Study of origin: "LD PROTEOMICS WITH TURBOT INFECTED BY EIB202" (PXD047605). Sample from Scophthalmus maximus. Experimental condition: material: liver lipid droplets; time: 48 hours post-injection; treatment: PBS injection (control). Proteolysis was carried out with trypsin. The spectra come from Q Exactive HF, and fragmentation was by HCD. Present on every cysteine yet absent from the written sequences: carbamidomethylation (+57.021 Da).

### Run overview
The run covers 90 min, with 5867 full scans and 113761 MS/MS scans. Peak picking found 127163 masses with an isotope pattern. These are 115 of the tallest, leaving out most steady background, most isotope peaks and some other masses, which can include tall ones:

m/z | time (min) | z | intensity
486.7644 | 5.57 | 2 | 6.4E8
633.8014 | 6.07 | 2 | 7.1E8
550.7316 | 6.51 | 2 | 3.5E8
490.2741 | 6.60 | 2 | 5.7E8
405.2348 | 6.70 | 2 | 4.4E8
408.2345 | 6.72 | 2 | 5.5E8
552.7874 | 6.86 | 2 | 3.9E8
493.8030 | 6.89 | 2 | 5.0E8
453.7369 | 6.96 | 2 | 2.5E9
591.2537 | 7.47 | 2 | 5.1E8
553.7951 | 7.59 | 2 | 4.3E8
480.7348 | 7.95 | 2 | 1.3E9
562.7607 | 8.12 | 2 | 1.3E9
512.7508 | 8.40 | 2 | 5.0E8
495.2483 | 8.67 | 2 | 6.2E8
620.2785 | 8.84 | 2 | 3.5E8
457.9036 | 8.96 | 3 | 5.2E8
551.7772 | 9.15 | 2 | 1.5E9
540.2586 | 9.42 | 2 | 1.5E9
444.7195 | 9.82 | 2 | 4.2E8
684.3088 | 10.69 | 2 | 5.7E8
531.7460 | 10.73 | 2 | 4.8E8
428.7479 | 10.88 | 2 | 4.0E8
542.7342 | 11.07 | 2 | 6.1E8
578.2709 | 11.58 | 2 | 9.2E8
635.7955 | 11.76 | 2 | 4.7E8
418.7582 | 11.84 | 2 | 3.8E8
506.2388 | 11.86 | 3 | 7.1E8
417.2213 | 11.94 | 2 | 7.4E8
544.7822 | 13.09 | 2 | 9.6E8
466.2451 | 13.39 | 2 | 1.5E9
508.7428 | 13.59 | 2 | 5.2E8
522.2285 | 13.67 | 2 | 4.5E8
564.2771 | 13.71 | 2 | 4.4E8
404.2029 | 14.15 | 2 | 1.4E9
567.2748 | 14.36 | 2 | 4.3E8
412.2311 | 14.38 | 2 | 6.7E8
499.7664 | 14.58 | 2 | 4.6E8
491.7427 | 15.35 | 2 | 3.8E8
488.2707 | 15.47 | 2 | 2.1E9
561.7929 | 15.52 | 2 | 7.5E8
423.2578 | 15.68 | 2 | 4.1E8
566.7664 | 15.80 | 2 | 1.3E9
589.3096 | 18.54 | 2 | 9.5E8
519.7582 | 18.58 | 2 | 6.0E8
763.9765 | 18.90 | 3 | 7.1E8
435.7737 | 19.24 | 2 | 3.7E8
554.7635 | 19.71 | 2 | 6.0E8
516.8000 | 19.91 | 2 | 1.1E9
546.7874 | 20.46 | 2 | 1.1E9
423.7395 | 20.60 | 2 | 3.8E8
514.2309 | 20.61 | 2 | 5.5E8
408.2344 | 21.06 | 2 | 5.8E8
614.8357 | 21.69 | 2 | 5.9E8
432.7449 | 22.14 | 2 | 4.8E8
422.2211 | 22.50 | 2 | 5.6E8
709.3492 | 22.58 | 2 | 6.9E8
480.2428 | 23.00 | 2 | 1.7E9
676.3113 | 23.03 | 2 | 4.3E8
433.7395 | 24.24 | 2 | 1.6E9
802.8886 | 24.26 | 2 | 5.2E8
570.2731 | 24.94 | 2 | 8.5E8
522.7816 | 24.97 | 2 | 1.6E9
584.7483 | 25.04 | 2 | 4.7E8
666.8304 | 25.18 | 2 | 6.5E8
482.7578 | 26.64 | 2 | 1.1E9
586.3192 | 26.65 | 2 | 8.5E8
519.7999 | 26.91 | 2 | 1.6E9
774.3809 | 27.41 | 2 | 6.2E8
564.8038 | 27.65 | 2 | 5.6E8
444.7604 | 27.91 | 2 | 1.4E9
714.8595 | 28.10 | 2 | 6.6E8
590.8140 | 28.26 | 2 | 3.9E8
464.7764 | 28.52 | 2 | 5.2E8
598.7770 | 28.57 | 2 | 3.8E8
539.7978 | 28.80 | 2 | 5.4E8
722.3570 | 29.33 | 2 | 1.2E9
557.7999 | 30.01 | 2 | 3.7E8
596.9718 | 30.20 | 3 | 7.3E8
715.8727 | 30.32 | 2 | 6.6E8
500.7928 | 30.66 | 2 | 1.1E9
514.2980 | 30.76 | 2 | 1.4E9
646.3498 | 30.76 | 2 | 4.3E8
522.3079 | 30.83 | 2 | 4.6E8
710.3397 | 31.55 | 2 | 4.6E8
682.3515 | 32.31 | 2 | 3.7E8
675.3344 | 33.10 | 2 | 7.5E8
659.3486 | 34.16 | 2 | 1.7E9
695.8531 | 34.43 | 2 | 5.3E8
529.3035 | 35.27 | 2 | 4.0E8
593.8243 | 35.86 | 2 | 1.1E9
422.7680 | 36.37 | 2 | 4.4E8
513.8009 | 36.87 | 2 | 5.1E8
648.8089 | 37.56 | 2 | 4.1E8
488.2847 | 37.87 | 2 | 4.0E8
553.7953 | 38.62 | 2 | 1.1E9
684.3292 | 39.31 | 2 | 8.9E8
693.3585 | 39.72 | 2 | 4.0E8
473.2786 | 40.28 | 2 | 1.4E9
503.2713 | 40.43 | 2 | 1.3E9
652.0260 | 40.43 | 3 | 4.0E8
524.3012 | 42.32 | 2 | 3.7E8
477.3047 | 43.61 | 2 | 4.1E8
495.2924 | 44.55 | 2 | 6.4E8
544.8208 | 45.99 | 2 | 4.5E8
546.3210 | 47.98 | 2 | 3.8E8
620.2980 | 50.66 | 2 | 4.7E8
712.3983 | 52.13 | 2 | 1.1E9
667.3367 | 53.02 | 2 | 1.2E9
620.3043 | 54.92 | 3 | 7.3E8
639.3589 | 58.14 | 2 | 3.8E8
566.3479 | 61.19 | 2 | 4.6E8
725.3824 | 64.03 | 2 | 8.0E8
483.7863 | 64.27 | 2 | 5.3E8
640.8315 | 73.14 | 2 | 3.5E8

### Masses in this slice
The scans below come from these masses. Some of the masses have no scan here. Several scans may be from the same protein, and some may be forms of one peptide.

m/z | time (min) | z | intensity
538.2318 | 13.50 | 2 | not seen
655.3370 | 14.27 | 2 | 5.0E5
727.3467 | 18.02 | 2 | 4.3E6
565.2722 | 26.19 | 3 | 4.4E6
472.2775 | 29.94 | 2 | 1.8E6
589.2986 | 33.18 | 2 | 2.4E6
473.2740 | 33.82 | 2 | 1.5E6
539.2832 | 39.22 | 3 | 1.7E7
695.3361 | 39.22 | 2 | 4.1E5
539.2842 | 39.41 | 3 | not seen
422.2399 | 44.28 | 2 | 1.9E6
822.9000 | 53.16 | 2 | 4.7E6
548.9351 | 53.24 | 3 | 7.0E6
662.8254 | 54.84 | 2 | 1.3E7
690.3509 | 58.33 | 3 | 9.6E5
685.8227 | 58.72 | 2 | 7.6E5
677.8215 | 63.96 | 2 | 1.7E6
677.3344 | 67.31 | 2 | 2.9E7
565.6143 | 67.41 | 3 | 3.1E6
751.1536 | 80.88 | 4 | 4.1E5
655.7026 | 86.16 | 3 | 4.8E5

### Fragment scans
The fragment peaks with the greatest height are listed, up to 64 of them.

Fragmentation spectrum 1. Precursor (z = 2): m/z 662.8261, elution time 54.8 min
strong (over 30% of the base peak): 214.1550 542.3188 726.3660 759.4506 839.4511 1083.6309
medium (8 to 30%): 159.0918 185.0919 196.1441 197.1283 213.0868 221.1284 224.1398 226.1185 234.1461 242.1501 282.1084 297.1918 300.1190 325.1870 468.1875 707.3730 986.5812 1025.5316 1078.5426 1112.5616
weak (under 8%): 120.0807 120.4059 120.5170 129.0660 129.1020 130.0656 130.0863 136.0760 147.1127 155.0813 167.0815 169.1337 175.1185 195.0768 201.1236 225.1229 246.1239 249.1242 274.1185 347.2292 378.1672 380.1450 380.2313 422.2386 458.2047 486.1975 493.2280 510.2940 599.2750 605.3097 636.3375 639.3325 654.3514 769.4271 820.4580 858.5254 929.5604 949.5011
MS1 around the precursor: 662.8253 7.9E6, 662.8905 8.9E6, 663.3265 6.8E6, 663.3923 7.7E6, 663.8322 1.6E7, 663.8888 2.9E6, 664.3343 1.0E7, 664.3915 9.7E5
Assignments:
y(1) +K	147.1127
y(2) +S	234.1461
y(3) +I	347.2292
y(4) +Y	510.2940
y(5) +E	639.3325
y(6) +S	726.3660
y(7) +I	839.4511
y(8) +W	1025.5316
y(9) +S	1112.5616
y(10)²⁺ +P	605.3097
b(2) +DP	213.0868
b(3) +S	300.1190
b(4) +W	486.1975
y(1)-H2O	129.1020
y(1)-NH3	130.0863
b(2)-H2O	195.0768
b(3)-H2O	282.1084
b(4)-H2O	468.1875
a(2)	185.0919
a(4)	458.2047
int SEY	380.1450
int ISEY	493.2280
imm. Y	136.0760
imm. W	159.0918
Possible peptides: {"DPSWISEYISK": 0.99}
From: Nipsnap homolog 3A (C. elegans) (nipsnap3a, A0A8D3E1L8)

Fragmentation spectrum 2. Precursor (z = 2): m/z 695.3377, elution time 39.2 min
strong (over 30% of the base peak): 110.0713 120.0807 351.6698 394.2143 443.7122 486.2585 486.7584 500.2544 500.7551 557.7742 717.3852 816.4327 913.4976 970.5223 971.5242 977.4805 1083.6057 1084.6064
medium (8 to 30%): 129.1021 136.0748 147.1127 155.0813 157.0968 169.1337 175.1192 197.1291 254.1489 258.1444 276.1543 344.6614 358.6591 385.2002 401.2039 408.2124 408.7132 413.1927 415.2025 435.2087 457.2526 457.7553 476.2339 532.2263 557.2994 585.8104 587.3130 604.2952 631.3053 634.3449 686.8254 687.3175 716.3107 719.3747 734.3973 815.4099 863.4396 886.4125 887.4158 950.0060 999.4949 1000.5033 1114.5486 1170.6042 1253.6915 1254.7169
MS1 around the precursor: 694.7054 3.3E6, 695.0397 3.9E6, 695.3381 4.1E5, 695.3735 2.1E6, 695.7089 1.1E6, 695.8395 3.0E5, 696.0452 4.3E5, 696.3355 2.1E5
Assignments:
y(1) +R	175.1192
y(6)	734.3973
y(7) +E	863.4396
y(8) +N	977.4805
y(9) +H	1114.5486
y(9)²⁺	557.7742
y(10)²⁺ +F	631.3053
b(4)	413.1927
a(4)	385.2002
precursor-NH3²⁺	686.8254
imm. H	110.0713
imm. F	120.0807
Possible peptides: {"GAFHNEFGQLNR": 0.99}
From: Nipsnap homolog 3A (C. elegans) (nipsnap3a, A0A8D3E1L8)

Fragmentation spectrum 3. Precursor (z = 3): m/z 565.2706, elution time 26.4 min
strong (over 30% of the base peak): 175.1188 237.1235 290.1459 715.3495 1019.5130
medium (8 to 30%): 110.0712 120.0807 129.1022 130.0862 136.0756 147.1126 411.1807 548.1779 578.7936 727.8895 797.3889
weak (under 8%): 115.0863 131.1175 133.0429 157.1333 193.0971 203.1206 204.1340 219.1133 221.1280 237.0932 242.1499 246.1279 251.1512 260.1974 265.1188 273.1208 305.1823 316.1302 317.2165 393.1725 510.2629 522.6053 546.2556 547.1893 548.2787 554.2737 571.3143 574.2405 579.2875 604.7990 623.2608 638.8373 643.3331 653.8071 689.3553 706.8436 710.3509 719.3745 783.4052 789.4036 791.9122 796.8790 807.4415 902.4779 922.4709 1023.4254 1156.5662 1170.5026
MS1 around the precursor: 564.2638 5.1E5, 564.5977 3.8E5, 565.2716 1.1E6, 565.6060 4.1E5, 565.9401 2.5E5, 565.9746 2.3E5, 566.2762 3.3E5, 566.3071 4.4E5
Assignments:
y(1) +K	147.1126
y(2) +L	260.1974
y(3)²⁺ +F	204.1340
y(7)	807.4415
y(8) +D	922.4709
y(9) +P	1019.5130
y(9)²⁺	510.2629
y(10) +H	1156.5662
y(10)²⁺	578.7936
y(12)²⁺ +CI	715.3495
y(13)²⁺ +Y	796.8790
b(2) +TY	265.1188
y(1)-H2O	129.1022
y(1)-NH3	130.0862
y(12)-NH3²⁺	706.8436
a(2)	237.1235
int AF	219.1133
int IH	251.1512
int NSA	273.1208
int CIH	411.1807
imm. H	110.0712
imm. F	120.0807
imm. C(cam)	133.0429
imm. Y	136.0756
Possible peptides: {"TYCIHPDQNSAFLK": 0.99}
From: Nipsnap homolog 3A (C. elegans) (nipsnap3a, A0A8D3E1L8)

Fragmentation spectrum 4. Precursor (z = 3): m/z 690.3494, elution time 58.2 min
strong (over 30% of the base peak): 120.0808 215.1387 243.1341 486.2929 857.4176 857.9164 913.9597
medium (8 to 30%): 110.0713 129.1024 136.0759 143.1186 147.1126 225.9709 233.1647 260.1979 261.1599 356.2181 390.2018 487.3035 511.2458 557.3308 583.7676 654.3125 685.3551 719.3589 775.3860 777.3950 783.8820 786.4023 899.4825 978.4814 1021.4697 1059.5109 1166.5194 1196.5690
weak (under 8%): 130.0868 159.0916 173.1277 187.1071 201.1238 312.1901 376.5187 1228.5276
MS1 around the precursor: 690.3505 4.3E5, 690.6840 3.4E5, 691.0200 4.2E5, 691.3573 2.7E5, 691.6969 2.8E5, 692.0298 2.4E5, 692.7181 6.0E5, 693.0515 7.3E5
Assignments:
y(1) +K	147.1126
y(2) +L	260.1979
y(4) +PE	486.2929
y(5) +A	557.3308
y(7) +ND	786.4023
y(8) +L	899.4825
y(9) +C	1059.5109
y(10) +H	1196.5690
y(12)²⁺ +LQ	719.3589
y(13)²⁺ +E	783.8820
y(14)²⁺ +F	857.4176
y(15)²⁺ +I	913.9597
y(16)²⁺ +E	978.4814
b(2) +LE	243.1341
b(3) +I	356.2181
y(1)-H2O	129.1024
y(1)-NH3	130.0868
y(11)-NH3²⁺	654.3125
a(2)	215.1387
int IF-CO	233.1647
int IF	261.1599
int EIF	390.2018
imm. H	110.0713
imm. F	120.0808
y(14)²⁺+i	857.9164
Possible peptides: {"LEIFELQHCLNDAPELK": 0.99}
From: Glutathione S-transferase omega (GSTO1, A0A8D3BF97)

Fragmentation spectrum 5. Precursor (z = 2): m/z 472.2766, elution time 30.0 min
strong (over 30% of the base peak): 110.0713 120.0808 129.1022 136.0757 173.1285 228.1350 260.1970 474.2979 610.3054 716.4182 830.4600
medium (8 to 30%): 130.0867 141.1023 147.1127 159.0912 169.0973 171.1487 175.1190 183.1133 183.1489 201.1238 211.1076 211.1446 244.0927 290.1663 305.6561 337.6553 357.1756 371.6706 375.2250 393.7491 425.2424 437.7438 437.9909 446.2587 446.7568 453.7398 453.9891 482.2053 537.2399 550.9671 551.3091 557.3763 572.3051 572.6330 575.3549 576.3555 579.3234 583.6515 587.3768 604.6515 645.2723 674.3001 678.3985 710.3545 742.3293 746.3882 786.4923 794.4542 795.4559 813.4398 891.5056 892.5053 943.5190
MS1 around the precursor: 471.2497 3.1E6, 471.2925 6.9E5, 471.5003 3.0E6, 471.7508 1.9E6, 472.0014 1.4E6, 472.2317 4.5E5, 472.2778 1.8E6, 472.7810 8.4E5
Assignments:
y(1) +K	147.1127
y(2) +L	260.1970
y(3) +D	375.2250
y(4) +V	474.2979
y(5) +I	587.3768
y(6) +E	716.4182
y(7) +N	830.4600
b(2) +LN	228.1350
b(3) +E	357.1756
y(1)-H2O	129.1022
y(1)-NH3	130.0867
y(7)-NH3	813.4398
b(2)-NH3	211.1076
Possible peptides: {"LNEIVDLK": 0.99}
From: RWD domain-containing protein 1 (SMAX5B_005286, A0A2U9CM12)

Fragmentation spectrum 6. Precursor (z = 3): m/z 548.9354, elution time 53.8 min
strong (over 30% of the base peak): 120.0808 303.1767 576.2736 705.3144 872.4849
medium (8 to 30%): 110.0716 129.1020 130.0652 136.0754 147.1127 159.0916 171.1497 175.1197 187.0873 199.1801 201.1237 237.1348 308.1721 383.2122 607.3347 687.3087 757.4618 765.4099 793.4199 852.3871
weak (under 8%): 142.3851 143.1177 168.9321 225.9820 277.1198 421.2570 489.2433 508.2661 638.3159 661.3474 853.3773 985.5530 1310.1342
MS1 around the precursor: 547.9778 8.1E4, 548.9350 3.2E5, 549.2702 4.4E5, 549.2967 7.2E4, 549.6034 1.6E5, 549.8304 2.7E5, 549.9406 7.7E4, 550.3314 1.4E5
Assignments:
y(1) +R	175.1197
y(2) +Q	303.1767
y(4) +AD	489.2433
y(5) +S	576.2736
y(6) +E	705.3144
y(7) +F	852.3871
b(2) +VH	237.1348
b(3) +A	308.1721
b(4) +L	421.2570
b(5) +W	607.3347
b(6) +W	793.4199
y(6)-H2O	687.3087
int FE	277.1198
int HALW	508.2661
imm. H	110.0716
imm. F	120.0808
imm. W	159.0916
Possible peptides: {"VHALWWFESADQR": 0.99}
From: Nipsnap homolog 3A (C. elegans) (nipsnap3a, A0A8D3E1L8)

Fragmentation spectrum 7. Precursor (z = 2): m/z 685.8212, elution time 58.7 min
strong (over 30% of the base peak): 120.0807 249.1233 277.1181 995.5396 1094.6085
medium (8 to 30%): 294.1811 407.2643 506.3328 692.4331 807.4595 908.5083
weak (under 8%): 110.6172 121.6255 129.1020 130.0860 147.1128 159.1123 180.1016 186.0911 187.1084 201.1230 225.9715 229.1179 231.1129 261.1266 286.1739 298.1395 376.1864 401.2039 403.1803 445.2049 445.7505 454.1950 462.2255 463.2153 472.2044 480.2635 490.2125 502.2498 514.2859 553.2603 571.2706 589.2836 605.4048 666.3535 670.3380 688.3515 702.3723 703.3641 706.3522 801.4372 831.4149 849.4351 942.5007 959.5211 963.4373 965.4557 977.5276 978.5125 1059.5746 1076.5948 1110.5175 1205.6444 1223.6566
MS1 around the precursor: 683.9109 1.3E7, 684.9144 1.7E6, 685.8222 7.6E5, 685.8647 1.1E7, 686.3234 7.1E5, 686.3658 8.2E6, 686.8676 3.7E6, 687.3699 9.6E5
Assignments:
y(1) +K	147.1128
y(6)	706.3522
y(8) +PC	963.4373
y(9) +F	1110.5175
b(2) +LM[Oxidation]	261.1266
y(1)-H2O	129.1020
y(1)-NH3	130.0860
y(4)-NH3	445.2049
y(6)-H2O	688.3515
imm. F	120.0807
Possible peptides: {"LM[Oxidation]FPCPFSPMK": 0.90}
From: Nipsnap homolog 3A (C. elegans) (nipsnap3a, A0A8D3E1L8)
Likely co-fragmented peptide: FEVSTDSVVLFK/2 at m/z 685.86, with b(2) 277.1181, y(2) 294.1811, b(3) 376.1864, y(3) 407.2643, b(4) 463.2153, y(4) 506.3328, y(5) 605.4048, y(6) 692.4331, y(7) 807.4595, y(8) 908.5083, y(9) 995.5396, y(10) 1094.6085, y(11) 1223.6566

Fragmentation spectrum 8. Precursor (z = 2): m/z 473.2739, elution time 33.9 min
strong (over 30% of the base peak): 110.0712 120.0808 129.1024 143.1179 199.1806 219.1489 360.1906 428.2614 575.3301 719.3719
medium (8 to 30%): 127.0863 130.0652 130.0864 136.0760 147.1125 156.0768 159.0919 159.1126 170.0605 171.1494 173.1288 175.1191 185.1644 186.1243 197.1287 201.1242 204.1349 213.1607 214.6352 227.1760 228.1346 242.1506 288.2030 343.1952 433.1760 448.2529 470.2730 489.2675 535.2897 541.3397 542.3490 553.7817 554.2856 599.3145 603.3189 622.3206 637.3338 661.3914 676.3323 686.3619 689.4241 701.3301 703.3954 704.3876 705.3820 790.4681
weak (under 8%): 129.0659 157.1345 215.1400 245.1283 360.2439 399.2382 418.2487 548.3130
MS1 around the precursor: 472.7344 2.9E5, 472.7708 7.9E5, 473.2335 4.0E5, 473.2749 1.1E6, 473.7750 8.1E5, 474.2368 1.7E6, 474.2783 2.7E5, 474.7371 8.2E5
Assignments:
y(1) +K	147.1125
y(2) +G	204.1349
y(4) +PF	448.2529
y(5) +S	535.2897
y(6) +S	622.3206
y(7) +P	719.3719
y(7)²⁺	360.1906
b(2) +LL	227.1760
y(1)-H2O	129.1024
y(1)-NH3	130.0864
y(2)-H2O	186.1243
a(2)	199.1806
imm. F	120.0808
Possible peptides: {"LLPSSPFGK": 0.99}
From: Glutathione S-transferase omega (GSTO1, A0A8D3BF97)

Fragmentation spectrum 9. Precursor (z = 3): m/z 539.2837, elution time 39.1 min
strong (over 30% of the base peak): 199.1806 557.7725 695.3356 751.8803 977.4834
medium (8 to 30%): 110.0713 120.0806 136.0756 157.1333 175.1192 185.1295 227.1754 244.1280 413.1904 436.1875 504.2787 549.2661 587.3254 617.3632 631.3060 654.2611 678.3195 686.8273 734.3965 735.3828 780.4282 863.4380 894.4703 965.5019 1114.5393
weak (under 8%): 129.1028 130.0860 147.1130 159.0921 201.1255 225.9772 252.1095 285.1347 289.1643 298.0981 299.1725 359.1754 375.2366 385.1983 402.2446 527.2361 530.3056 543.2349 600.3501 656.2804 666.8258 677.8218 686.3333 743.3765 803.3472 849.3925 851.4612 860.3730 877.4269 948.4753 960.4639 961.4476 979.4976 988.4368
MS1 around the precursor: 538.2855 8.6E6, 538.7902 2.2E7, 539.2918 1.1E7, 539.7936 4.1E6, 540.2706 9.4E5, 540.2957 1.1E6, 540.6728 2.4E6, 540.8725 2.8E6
Compared with scan 2, this peptide measures about 226.17 Da heavier. Shared peaks include scan 2's y(1), y(6), y(7), y(8), y(9), y(9)²⁺ and y(10)²⁺.
Assignments:
y(1) +R	175.1192
y(2) +N	289.1643
y(3) +L	402.2446
y(4) +Q	530.3056
y(5) +G	587.3254
y(6) +F	734.3965
y(7) +E	863.4380
y(8) +N	977.4834
y(9) +H	1114.5393
y(9)²⁺	557.7725
y(10)²⁺ +F	631.3060
y(11)²⁺ +A	666.8258
y(12)²⁺ +G	695.3356
y(13)²⁺ +L	751.8803
b(2) +LL	227.1754
y(8)-NH3	960.4639
y(9)-NH3²⁺	549.2661
y(12)-H2O²⁺	686.3333
y(12)-NH3²⁺	686.8273
a(2)	199.1806
int HN	252.1095
int FH	285.1347
int GAFH	413.1904
imm. H	110.0713
imm. F	120.0806
Possible peptides: {"LLGAFHNEFGQLNR": 0.99}
From: Nipsnap homolog 3A (C. elegans) (nipsnap3a, A0A8D3E1L8)
Likely co-fragmented peptide: LANYLETVR/2 at m/z 539.80, with b(2) 185.1295, b(3) 299.1725, y(3) 375.2366, y(4) 504.2787, y(5) 617.3632, y(6) 780.4282, y(7) 894.4703, y(8) 965.5019

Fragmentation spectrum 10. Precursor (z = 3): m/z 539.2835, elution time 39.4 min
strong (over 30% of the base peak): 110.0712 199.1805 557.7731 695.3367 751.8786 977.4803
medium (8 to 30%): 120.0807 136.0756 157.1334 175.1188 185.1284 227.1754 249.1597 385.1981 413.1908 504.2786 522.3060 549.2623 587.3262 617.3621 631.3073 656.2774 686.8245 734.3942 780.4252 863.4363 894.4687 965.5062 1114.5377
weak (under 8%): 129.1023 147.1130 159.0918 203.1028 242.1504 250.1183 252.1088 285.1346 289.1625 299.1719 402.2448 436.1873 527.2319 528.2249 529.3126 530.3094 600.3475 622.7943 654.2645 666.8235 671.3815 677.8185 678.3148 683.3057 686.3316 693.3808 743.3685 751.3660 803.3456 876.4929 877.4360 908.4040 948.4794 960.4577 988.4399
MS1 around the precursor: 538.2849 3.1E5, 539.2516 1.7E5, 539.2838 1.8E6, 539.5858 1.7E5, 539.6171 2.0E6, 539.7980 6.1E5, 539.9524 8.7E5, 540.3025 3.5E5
Same precursor as scan 9 and at about the same time. Shared peaks include that scan's y(7), y(8), y(9), y(9)²⁺, y(10)²⁺, y(11)²⁺, y(12)²⁺ and y(13)²⁺.
Assignments:
y(1) +R	175.1188
y(2) +N	289.1625
y(3) +L	402.2448
y(4) +Q	530.3094
y(5) +G	587.3262
y(6) +F	734.3942
y(7) +E	863.4363
y(8) +N	977.4803
y(9) +H	1114.5377
y(9)²⁺	557.7731
y(10)²⁺ +F	631.3073
y(11)²⁺ +A	666.8235
y(12)²⁺ +G	695.3367
y(13)²⁺ +L	751.8786
b(2) +LL	227.1754
y(8)-NH3	960.4577
y(9)-NH3²⁺	549.2623
y(10)-NH3²⁺	622.7943
y(12)-H2O²⁺	686.3316
y(12)-NH3²⁺	686.8245
y(13)-NH3²⁺	743.3685
a(2)	199.1805
int QL	242.1504
int HN	252.1088
int FH	285.1346
int GAFH	413.1908
imm. H	110.0712
imm. F	120.0807
Possible peptides: {"LLGAFHNEFGQLNR": 0.99}
From: Nipsnap homolog 3A (C. elegans) (nipsnap3a, A0A8D3E1L8)
Likely co-fragmented peptide: LANYLETVR/2 at m/z 539.80, with b(2) 185.1284, b(3) 299.1719, y(4) 504.2786, y(5) 617.3621, y(6) 780.4252, y(7) 894.4687, y(8) 965.5062

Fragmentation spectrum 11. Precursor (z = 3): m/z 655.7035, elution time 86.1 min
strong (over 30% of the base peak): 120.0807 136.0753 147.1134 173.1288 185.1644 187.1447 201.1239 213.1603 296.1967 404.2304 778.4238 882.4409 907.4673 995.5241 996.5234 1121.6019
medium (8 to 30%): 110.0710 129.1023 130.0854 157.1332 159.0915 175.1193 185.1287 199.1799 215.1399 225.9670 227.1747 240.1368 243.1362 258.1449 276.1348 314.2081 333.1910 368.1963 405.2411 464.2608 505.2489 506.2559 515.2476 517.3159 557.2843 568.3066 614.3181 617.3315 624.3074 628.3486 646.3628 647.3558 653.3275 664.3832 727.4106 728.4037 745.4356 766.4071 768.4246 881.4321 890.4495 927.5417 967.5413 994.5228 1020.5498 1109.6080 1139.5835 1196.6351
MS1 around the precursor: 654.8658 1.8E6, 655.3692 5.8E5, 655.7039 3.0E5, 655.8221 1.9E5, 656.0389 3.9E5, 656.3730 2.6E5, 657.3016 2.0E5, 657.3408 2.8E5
Assignments:
y(1) +K	147.1134
y(2) +W	333.1910
y(3) +A	404.2304
y(4) +L	517.3159
y(5) +F	664.3832
y(6) +N	778.4238
y(7) +E	907.4673
y(8) +I	1020.5498
y(9) +T	1121.6019
b(2) +VL	213.1603
b(6)	646.3628
b(7) +V	745.4356
y(1)-H2O	129.1023
y(1)-NH3	130.0854
y(5)-NH3	647.3558
y(7)-NH3	890.4495
b(6)-H2O	628.3486
b(7)-H2O	727.4106
b(7)-NH3	728.4037
b(9)-H2O	927.5417
a(2)	185.1644
int LA-CO	157.1332
int TV-CO	173.1288
int LA	185.1287
int TI-CO	187.1447
int TV	201.1239
int TI	215.1399
int GTV-H2O	240.1368
int IE	243.1362
int GTV	258.1449
int FQ	276.1348
int VTI-H2O	296.1967
int VTI	314.2081
imm. F	120.0807
imm. W	159.0915
Possible peptides: {"VLFQGTVVTIENFLAWK": 0.90}
From: RWD domain-containing protein 1 (SMAX5B_005286, A0A2U9CM12)

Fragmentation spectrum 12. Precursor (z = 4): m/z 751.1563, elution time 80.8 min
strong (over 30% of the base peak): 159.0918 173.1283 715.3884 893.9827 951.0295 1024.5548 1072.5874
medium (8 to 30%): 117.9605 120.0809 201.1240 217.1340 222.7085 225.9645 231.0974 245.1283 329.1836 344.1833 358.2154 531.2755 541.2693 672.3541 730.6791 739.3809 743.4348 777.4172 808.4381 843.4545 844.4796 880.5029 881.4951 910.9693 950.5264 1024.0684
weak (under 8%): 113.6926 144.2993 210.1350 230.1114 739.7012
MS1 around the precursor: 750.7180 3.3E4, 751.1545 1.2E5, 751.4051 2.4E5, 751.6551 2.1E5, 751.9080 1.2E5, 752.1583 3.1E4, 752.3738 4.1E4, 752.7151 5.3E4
Assignments:
y(6)	743.4348
y(7) +H	880.5029
y(14)²⁺	843.4545
y(15)²⁺ +T	893.9827
y(16)²⁺ +L	950.5264
y(17)²⁺ +F	1024.0684
y(18)²⁺ +P	1072.5874
y(18)³⁺	715.3884
y(19)³⁺ +W	777.4172
b(2) +SL	201.1240
b(3) +Q	329.1836
b(6) +TEL	672.3541
b(5)-H2O	541.2693
a(2)	173.1283
int PF-CO	217.1340
int TE	231.0974
int PF	245.1283
int TEL	344.1833
int PFL	358.2154
imm. F	120.0809
imm. W	159.0918
y(16)²⁺+i	951.0295
Possible peptides: {"SLQTELWPFLTAEQNHLLHLVVQER": 0.90}
From: Coagulation factor VIII associated (f8a, A0A8D3ART4)

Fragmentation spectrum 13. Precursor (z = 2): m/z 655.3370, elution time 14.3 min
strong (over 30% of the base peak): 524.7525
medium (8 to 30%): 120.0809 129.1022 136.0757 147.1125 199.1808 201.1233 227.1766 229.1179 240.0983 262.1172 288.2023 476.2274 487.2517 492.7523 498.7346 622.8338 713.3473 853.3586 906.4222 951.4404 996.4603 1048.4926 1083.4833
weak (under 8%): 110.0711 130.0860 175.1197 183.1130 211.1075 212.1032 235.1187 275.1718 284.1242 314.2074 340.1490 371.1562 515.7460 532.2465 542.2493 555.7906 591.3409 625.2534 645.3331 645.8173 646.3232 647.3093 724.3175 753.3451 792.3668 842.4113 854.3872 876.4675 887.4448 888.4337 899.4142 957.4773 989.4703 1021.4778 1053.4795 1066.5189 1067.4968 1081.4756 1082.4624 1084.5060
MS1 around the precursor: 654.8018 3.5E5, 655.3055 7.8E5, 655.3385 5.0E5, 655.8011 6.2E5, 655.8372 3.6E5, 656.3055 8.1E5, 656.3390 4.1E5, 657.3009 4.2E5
Assignments:
y(1) +K	147.1125
y(2) +Q	275.1718
y(4) +PD	487.2517
y(6) +PE	713.3473
y(8) +GE	899.4142
y(9) +P	996.4603
y(9)²⁺	498.7346
y(10) +S	1083.4833
y(10)²⁺	542.2493
b(2) +IL	227.1766
b(3) +S	314.2074
y(1)-H2O	129.1022
y(1)-NH3	130.0860
a(2)	199.1808
precursor-H2O²⁺	646.3232
int PGE	284.1242
int SPGE	371.1562
Possible peptides: {"ILSPGEPEPDQK": 0.99}
From: CD44 antigen (SMAX5B_009769, A0A2U9BZ38)

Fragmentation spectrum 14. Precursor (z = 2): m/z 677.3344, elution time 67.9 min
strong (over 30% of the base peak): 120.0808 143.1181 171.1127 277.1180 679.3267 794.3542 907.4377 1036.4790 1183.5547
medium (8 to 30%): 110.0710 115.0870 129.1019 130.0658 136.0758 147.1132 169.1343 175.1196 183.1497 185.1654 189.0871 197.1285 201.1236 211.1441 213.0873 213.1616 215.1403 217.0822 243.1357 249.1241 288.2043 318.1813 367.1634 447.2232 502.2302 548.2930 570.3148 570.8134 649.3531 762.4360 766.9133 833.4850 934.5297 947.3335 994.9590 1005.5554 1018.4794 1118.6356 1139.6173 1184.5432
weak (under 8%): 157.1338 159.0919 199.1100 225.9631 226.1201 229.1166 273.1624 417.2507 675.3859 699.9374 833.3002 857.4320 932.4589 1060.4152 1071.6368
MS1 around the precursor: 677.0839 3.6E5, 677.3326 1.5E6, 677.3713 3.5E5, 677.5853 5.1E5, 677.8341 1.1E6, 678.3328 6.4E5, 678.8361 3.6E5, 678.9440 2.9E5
Assignments:
y(1) +R	175.1196
y(2) +L	288.2043
y(3) +E	417.2507
y(4) +M	548.2930
y(5) +M	679.3267
y(6) +D	794.3542
y(7) +L	907.4377
y(8) +E	1036.4790
y(9) +F	1183.5547
b(2) +AV	171.1127
b(3) +F	318.1813
b(4) +E	447.2232
y(8)-H2O	1018.4794
a(2)	143.1181
int LD-CO	201.1236
int EL-CO	215.1403
int LD	229.1166
int EL	243.1357
int FE-CO	249.1241
int FE	277.1180
imm. F	120.0808
Possible peptides: {"AVFELDMMELR": 0.99}
From: RWD domain-containing protein 1 (SMAX5B_005286, A0A2U9CM12)

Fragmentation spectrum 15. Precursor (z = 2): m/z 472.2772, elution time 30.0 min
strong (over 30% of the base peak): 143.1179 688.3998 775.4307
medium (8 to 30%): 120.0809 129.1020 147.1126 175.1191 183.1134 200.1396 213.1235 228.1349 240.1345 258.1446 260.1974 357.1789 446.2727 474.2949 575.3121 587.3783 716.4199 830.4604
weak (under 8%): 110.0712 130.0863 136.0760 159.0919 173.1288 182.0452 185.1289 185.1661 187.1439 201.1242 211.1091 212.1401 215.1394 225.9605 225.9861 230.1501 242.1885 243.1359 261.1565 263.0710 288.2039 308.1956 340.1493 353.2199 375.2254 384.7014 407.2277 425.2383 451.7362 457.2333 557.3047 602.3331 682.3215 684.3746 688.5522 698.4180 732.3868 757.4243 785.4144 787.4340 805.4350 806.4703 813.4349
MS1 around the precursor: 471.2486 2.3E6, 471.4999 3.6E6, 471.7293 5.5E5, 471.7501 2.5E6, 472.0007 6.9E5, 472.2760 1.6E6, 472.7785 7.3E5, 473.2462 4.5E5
The same precursor as scan 5 and at about the same time. Shared peaks include scan 5's b(3), y(1), y(2), y(3), y(4), y(5), y(6) and y(7).
Assignments:
y(1) +K	147.1126
y(2) +L	260.1974
y(3) +D	375.2254
y(4) +V	474.2949
y(5) +I	587.3783
y(6) +E	716.4199
y(7) +N	830.4604
b(2) +LN	228.1349
b(3) +E	357.1789
y(1)-H2O	129.1020
y(1)-NH3	130.0863
y(2)-H2O	242.1885
y(6)-H2O	698.4180
y(7)-NH3	813.4349
y(7)-NH3²⁺	407.2277
b(2)-NH3	211.1091
b(3)-NH3	340.1493
a(2)	200.1396
int EIVD	457.2333
Possible peptides: {"LNEIVDLK": 0.99}
From: RWD domain-containing protein 1 (SMAX5B_005286, A0A2U9CM12)

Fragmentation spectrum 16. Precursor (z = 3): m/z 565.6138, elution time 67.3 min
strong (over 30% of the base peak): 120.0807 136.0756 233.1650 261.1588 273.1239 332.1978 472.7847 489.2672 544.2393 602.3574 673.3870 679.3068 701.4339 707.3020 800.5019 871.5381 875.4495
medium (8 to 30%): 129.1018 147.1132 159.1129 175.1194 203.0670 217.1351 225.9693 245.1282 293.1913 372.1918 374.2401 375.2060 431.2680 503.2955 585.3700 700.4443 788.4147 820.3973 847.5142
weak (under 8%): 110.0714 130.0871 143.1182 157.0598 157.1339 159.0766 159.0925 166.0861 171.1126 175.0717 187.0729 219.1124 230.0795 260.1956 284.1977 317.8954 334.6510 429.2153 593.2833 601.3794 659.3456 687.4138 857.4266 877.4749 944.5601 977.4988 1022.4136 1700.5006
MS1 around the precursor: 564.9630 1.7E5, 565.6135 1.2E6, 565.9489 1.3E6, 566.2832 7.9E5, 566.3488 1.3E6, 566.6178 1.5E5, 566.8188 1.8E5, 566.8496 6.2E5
Assignments: nothing assigned
Possible peptides: none found
Part of the spectrum fits: FLAVVVSALGR/2 at m/z 566.35, with y(1) 175.1194, b(2) 261.1588, b(3) 332.1978, b(4) 431.2680, y(5) 503.2955, y(7) 701.4339, y(8) 800.5019, y(9) 871.5381

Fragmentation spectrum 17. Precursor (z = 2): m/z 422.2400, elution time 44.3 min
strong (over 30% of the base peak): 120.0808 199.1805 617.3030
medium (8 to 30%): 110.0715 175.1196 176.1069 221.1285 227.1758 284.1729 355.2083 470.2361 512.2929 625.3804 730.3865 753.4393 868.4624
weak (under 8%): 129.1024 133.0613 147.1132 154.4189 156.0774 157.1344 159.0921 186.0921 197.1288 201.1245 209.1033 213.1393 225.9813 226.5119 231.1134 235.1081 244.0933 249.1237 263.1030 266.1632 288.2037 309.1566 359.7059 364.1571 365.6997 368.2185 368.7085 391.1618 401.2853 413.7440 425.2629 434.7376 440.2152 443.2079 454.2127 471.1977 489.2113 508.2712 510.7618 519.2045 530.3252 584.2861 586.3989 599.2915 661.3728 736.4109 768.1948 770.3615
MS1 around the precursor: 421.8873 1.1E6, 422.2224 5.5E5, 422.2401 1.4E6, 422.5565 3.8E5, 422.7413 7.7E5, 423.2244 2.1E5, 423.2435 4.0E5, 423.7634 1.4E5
Assignments: nothing assigned
Possible peptides: unidentified
Part of the spectrum fits: FTFDQLSHLR/3 at m/z 421.89, with y(1) 175.1196, b(2) 249.1237, y(2) 288.2037, y(3) 425.2629, y(4) 512.2929, y(5) 625.3804, y(6) 753.4393, y(7) 868.4624

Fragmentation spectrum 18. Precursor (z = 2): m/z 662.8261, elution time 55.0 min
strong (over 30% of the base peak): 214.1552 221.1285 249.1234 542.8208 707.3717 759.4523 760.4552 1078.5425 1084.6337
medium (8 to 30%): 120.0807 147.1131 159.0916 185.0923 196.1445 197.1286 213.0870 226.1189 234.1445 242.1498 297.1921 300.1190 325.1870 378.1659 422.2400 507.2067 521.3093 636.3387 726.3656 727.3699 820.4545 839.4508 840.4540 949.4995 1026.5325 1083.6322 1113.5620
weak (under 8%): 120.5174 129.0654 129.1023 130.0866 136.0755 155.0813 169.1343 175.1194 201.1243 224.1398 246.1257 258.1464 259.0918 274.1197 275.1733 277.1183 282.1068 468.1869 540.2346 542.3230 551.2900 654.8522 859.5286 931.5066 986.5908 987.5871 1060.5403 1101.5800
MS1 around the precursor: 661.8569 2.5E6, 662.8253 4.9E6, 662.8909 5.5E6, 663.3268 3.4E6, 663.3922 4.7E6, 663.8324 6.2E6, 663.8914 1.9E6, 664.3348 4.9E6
Same precursor as scan 1 and at about the same time. Shared peaks include scan 1's b(2), b(3), y(1), y(2), y(6) and y(7).
Assignments:
y(1) +K	147.1131
y(2) +S	234.1445
y(6)	726.3656
y(7) +I	839.4508
b(2) +DP	213.0870
b(3) +S	300.1190
y(1)-H2O	129.1023
y(1)-NH3	130.0866
b(3)-H2O	282.1068
b(4)-H2O	468.1869
a(2)	185.0923
imm. Y	136.0755
imm. W	159.0916
Possible peptides: {"DPSWISEYISK": 0.90}
From: Nipsnap homolog 3A (C. elegans) (nipsnap3a, A0A8D3E1L8)

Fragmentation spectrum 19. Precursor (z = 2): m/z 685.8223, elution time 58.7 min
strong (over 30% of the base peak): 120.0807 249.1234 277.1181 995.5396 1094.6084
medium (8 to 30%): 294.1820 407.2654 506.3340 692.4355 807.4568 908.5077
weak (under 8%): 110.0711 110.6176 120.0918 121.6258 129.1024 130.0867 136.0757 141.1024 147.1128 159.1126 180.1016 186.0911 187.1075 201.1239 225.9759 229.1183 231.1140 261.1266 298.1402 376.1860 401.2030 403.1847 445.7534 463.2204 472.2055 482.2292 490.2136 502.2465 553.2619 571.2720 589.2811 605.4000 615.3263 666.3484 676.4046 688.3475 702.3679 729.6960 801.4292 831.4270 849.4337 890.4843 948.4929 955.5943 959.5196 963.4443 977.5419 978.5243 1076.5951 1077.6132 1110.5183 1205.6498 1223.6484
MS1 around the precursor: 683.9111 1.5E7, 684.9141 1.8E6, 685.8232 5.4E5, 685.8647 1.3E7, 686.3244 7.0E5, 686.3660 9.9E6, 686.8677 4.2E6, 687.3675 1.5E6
Same precursor as scan 7 and at about the same time. Shared peaks include that scan's b(2), y(1), y(8) and y(9).
Assignments:
y(1) +K	147.1128
y(8)	963.4443
y(8)²⁺	482.2292
y(9) +F	1110.5183
b(2) +LM[Oxidation]	261.1266
y(1)-H2O	129.1024
y(1)-NH3	130.0867
y(6)-H2O	688.3475
imm. F	120.0807
Possible peptides: {"LM[Oxidation]FPCPFSPMK": 0.85}
From: Nipsnap homolog 3A (C. elegans) (nipsnap3a, A0A8D3E1L8)
Likely co-fragmented peptide: FEVSTDSVVLFK/2 at m/z 685.86, with b(2) 277.1181, y(2) 294.1820, b(3) 376.1860, y(3) 407.2654, b(4) 463.2204, y(4) 506.3340, y(5) 605.4000, y(6) 692.4355, y(7) 807.4568, y(8) 908.5077, y(9) 995.5396, y(10) 1094.6084, y(11) 1223.6484

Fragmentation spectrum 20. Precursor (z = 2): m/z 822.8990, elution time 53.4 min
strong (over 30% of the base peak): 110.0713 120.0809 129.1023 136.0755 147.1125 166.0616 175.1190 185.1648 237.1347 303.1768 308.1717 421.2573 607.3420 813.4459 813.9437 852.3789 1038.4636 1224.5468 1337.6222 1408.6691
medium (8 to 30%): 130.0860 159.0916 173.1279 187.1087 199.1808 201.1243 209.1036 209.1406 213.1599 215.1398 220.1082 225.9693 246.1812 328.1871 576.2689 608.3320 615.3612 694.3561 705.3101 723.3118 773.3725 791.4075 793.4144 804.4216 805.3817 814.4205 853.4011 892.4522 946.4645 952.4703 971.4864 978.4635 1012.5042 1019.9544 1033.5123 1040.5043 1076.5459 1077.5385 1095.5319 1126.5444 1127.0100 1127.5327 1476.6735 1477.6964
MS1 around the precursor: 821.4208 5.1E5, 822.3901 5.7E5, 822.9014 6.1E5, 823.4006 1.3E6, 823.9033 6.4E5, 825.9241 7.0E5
The same neutral mass as scan 6, at another charge and at about the same time. Recurring here: that scan's b(4), b(5), b(6), y(1), y(2), y(5), y(6) and y(7).
Assignments:
y(1) +R	175.1190
y(2) +Q	303.1768
y(5) +SAD	576.2689
y(6) +E	705.3101
y(7) +F	852.3789
y(8) +W	1038.4636
y(9) +W	1224.5468
y(10) +L	1337.6222
y(11) +A	1408.6691
y(12)²⁺ +H	773.3725
b(2) +VH	237.1347
b(3) +A	308.1717
b(4) +L	421.2573
b(5) +W	607.3420
b(6) +W	793.4144
a(2)	209.1406
int HA	209.1036
imm. H	110.0713
imm. F	120.0809
imm. W	159.0916
Possible peptides: {"VHALWWFESADQR": 0.99}
From: Nipsnap homolog 3A (C. elegans) (nipsnap3a, A0A8D3E1L8)

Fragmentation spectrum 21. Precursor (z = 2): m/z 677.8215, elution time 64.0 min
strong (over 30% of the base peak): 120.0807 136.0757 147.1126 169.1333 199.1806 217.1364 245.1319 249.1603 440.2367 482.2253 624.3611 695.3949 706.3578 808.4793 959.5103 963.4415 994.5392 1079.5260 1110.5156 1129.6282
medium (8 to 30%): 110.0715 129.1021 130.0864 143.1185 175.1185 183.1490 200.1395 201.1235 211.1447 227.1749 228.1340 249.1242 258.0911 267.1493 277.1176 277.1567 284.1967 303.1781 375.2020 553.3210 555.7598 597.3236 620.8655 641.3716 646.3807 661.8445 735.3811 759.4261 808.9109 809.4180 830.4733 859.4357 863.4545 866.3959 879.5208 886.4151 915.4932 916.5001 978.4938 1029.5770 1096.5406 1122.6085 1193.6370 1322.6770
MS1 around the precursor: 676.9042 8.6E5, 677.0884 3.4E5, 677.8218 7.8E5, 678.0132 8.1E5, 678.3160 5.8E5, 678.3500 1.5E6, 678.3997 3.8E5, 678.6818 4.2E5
Relative to scan 7, the neutral mass is about 16.00 Da lighter. The peaks in common include that scan's y(1), y(6), y(8) and y(9). Shifted by that mass: scan 7's b(2) to 245.1319.
Assignments:
y(1) +K	147.1126
y(3) +PM	375.2020
y(6) +PFS	706.3578
y(7) +C	866.3959
y(8) +P	963.4415
y(8)²⁺	482.2253
y(9) +F	1110.5156
y(9)²⁺	555.7598
b(2) +LM	245.1319
y(1)-H2O	129.1021
y(1)-NH3	130.0864
a(2)	217.1364
imm. F	120.0807
Possible peptides: {"LMFPCPFSPMK": 0.99}
From: Nipsnap homolog 3A (C. elegans) (nipsnap3a, A0A8D3E1L8)
Likely co-fragmented peptide: GGLSTFFEAQDALAAIHQR/3 at m/z 678.01, with y(1) 175.1185, b(3) 228.1340, y(2) 303.1781, y(3) 440.2367, y(4) 553.3210, y(5) 624.3611, y(6) 695.3949, y(7) 808.4793, y(8) 879.5208, y(9) 994.5392, y(10) 1122.6085, y(11) 1193.6370, y(12) 1322.6770

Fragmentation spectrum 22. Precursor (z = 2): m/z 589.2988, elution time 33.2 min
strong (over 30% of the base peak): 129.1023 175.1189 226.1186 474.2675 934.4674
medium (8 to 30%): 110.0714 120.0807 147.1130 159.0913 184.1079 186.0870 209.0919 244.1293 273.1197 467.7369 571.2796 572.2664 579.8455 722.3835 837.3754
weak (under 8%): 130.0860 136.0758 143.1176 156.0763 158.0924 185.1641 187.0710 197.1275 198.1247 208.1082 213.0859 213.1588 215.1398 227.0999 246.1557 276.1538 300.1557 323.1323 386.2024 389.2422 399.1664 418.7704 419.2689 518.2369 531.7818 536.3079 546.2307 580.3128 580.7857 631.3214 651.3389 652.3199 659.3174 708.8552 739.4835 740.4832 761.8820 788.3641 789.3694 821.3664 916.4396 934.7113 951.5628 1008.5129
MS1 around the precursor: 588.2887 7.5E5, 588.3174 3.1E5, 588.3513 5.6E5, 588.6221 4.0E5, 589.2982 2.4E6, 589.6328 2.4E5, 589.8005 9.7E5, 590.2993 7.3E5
Assignments:
y(1) +K	147.1130
y(2) +E	276.1538
y(3) +L	389.2422
y(4) +F	536.3079
y(5) +W	722.3835
y(7) +PD	934.4674
y(7)²⁺	467.7369
y(8)²⁺ +K	531.7818
b(2) +DK	244.1293
b(6)	789.3694
y(1)-H2O	129.1023
y(1)-NH3	130.0860
y(7)-H2O	916.4396
b(2)-H2O	226.1186
b(2)-NH3	227.0999
precursor-NH3²⁺	580.7857
int PDW	399.1664
int PDWF	546.2307
int PDWFL	659.3174
int PDWFLE	788.3641
imm. F	120.0807
imm. W	159.0913
Possible peptides: {"DKPDWFLEK": 0.99}
From: Glutathione S-transferase omega (GSTO1, A0A8D3BF97)

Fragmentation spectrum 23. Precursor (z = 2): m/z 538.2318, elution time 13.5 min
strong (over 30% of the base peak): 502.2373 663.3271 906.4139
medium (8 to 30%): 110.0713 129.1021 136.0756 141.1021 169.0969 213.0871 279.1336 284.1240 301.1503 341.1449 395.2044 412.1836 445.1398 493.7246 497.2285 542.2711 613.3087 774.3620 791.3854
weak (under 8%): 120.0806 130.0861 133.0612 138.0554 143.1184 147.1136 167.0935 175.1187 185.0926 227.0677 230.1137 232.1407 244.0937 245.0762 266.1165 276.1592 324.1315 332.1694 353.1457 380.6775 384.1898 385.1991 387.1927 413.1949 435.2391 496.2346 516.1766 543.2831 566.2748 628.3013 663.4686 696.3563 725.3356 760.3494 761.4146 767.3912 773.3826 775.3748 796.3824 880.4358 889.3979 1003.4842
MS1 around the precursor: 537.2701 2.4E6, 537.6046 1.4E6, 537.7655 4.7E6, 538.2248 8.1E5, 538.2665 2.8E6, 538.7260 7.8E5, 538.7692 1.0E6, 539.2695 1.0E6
Assignments:
y(1) +R	175.1187
y(2) +G	232.1407
y(3) +Y	395.2044
y(4) +F	542.2711
y(5) +A	613.3087
y(6) +M[Oxidation]	760.3494
y(6)²⁺	380.6775
b(2) +ED	245.0762
b(2)-H2O	227.0677
b(4)-H2O	445.1398
b(5)-H2O	516.1766
imm. F	120.0806
imm. Y	136.0756
Possible peptides: {"EDAM[Oxidation]AFYGR": 0.90}
From: Ras-related protein Rab-20 (RAB20, A0A2U9CEH5)

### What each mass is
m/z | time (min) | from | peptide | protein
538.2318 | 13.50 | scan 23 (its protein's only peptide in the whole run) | EDAM[Oxidation]AFYGR | RAB20 (rests on one peptide)
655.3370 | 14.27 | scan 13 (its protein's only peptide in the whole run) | ILSPGEPEPDQK | CD44 antigen (A0A2U9BZ38) (rests on one peptide)
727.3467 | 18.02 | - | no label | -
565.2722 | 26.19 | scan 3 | TYCIHPDQNSAFLK | nipsnap3a
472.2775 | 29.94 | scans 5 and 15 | LNEIVDLK | RWD domain-containing protein 1 (A0A2U9CM12)
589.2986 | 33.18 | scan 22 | DKPDWFLEK | GSTO1
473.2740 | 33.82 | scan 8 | LLPSSPFGK | GSTO1
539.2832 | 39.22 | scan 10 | LLGAFHNEFGQLNR | nipsnap3a
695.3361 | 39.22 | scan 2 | GAFHNEFGQLNR | nipsnap3a
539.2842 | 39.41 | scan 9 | LLGAFHNEFGQLNR | nipsnap3a
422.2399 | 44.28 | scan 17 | no label | -
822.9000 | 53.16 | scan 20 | VHALWWFESADQR | nipsnap3a
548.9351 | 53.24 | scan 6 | VHALWWFESADQR | nipsnap3a
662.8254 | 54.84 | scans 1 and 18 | DPSWISEYISK | nipsnap3a
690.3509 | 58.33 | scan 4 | LEIFELQHCLNDAPELK | GSTO1
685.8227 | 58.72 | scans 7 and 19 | LM[Oxidation]FPCPFSPMK | nipsnap3a
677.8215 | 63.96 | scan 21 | LMFPCPFSPMK | nipsnap3a
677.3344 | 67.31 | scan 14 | AVFELDMMELR | RWD domain-containing protein 1 (A0A2U9CM12)
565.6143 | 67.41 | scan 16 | no label | -
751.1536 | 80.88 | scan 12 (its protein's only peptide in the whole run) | SLQTELWPFLTAEQNHLLHLVVQER | f8a (rests on one peptide)
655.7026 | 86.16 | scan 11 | VLFQGTVVTIENFLAWK | RWD domain-containing protein 1 (A0A2U9CM12)

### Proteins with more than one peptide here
- Scans 1, 2, 3, 6, 7, 9, 10, 18, 19, 20 and 21: 6 peptides of Nipsnap homolog 3A (C. elegans) (nipsnap3a, A0A8D3E1L8). These scans cover residues 58-71, 122-132, 197-223 and 254-264 of its 264 residues.
- Scans 4, 8 and 22: 3 peptides of Glutathione S-transferase omega (GSTO1, A0A8D3BF97). These scans cover residues 79-87, 123-131 and 206-222 of its 262 residues.
- Scans 5, 11, 14 and 15: 3 peptides of RWD domain-containing protein 1 (SMAX5B_005286, A0A2U9CM12). These scans cover residues 111-118 and 139-166 of its 240 residues.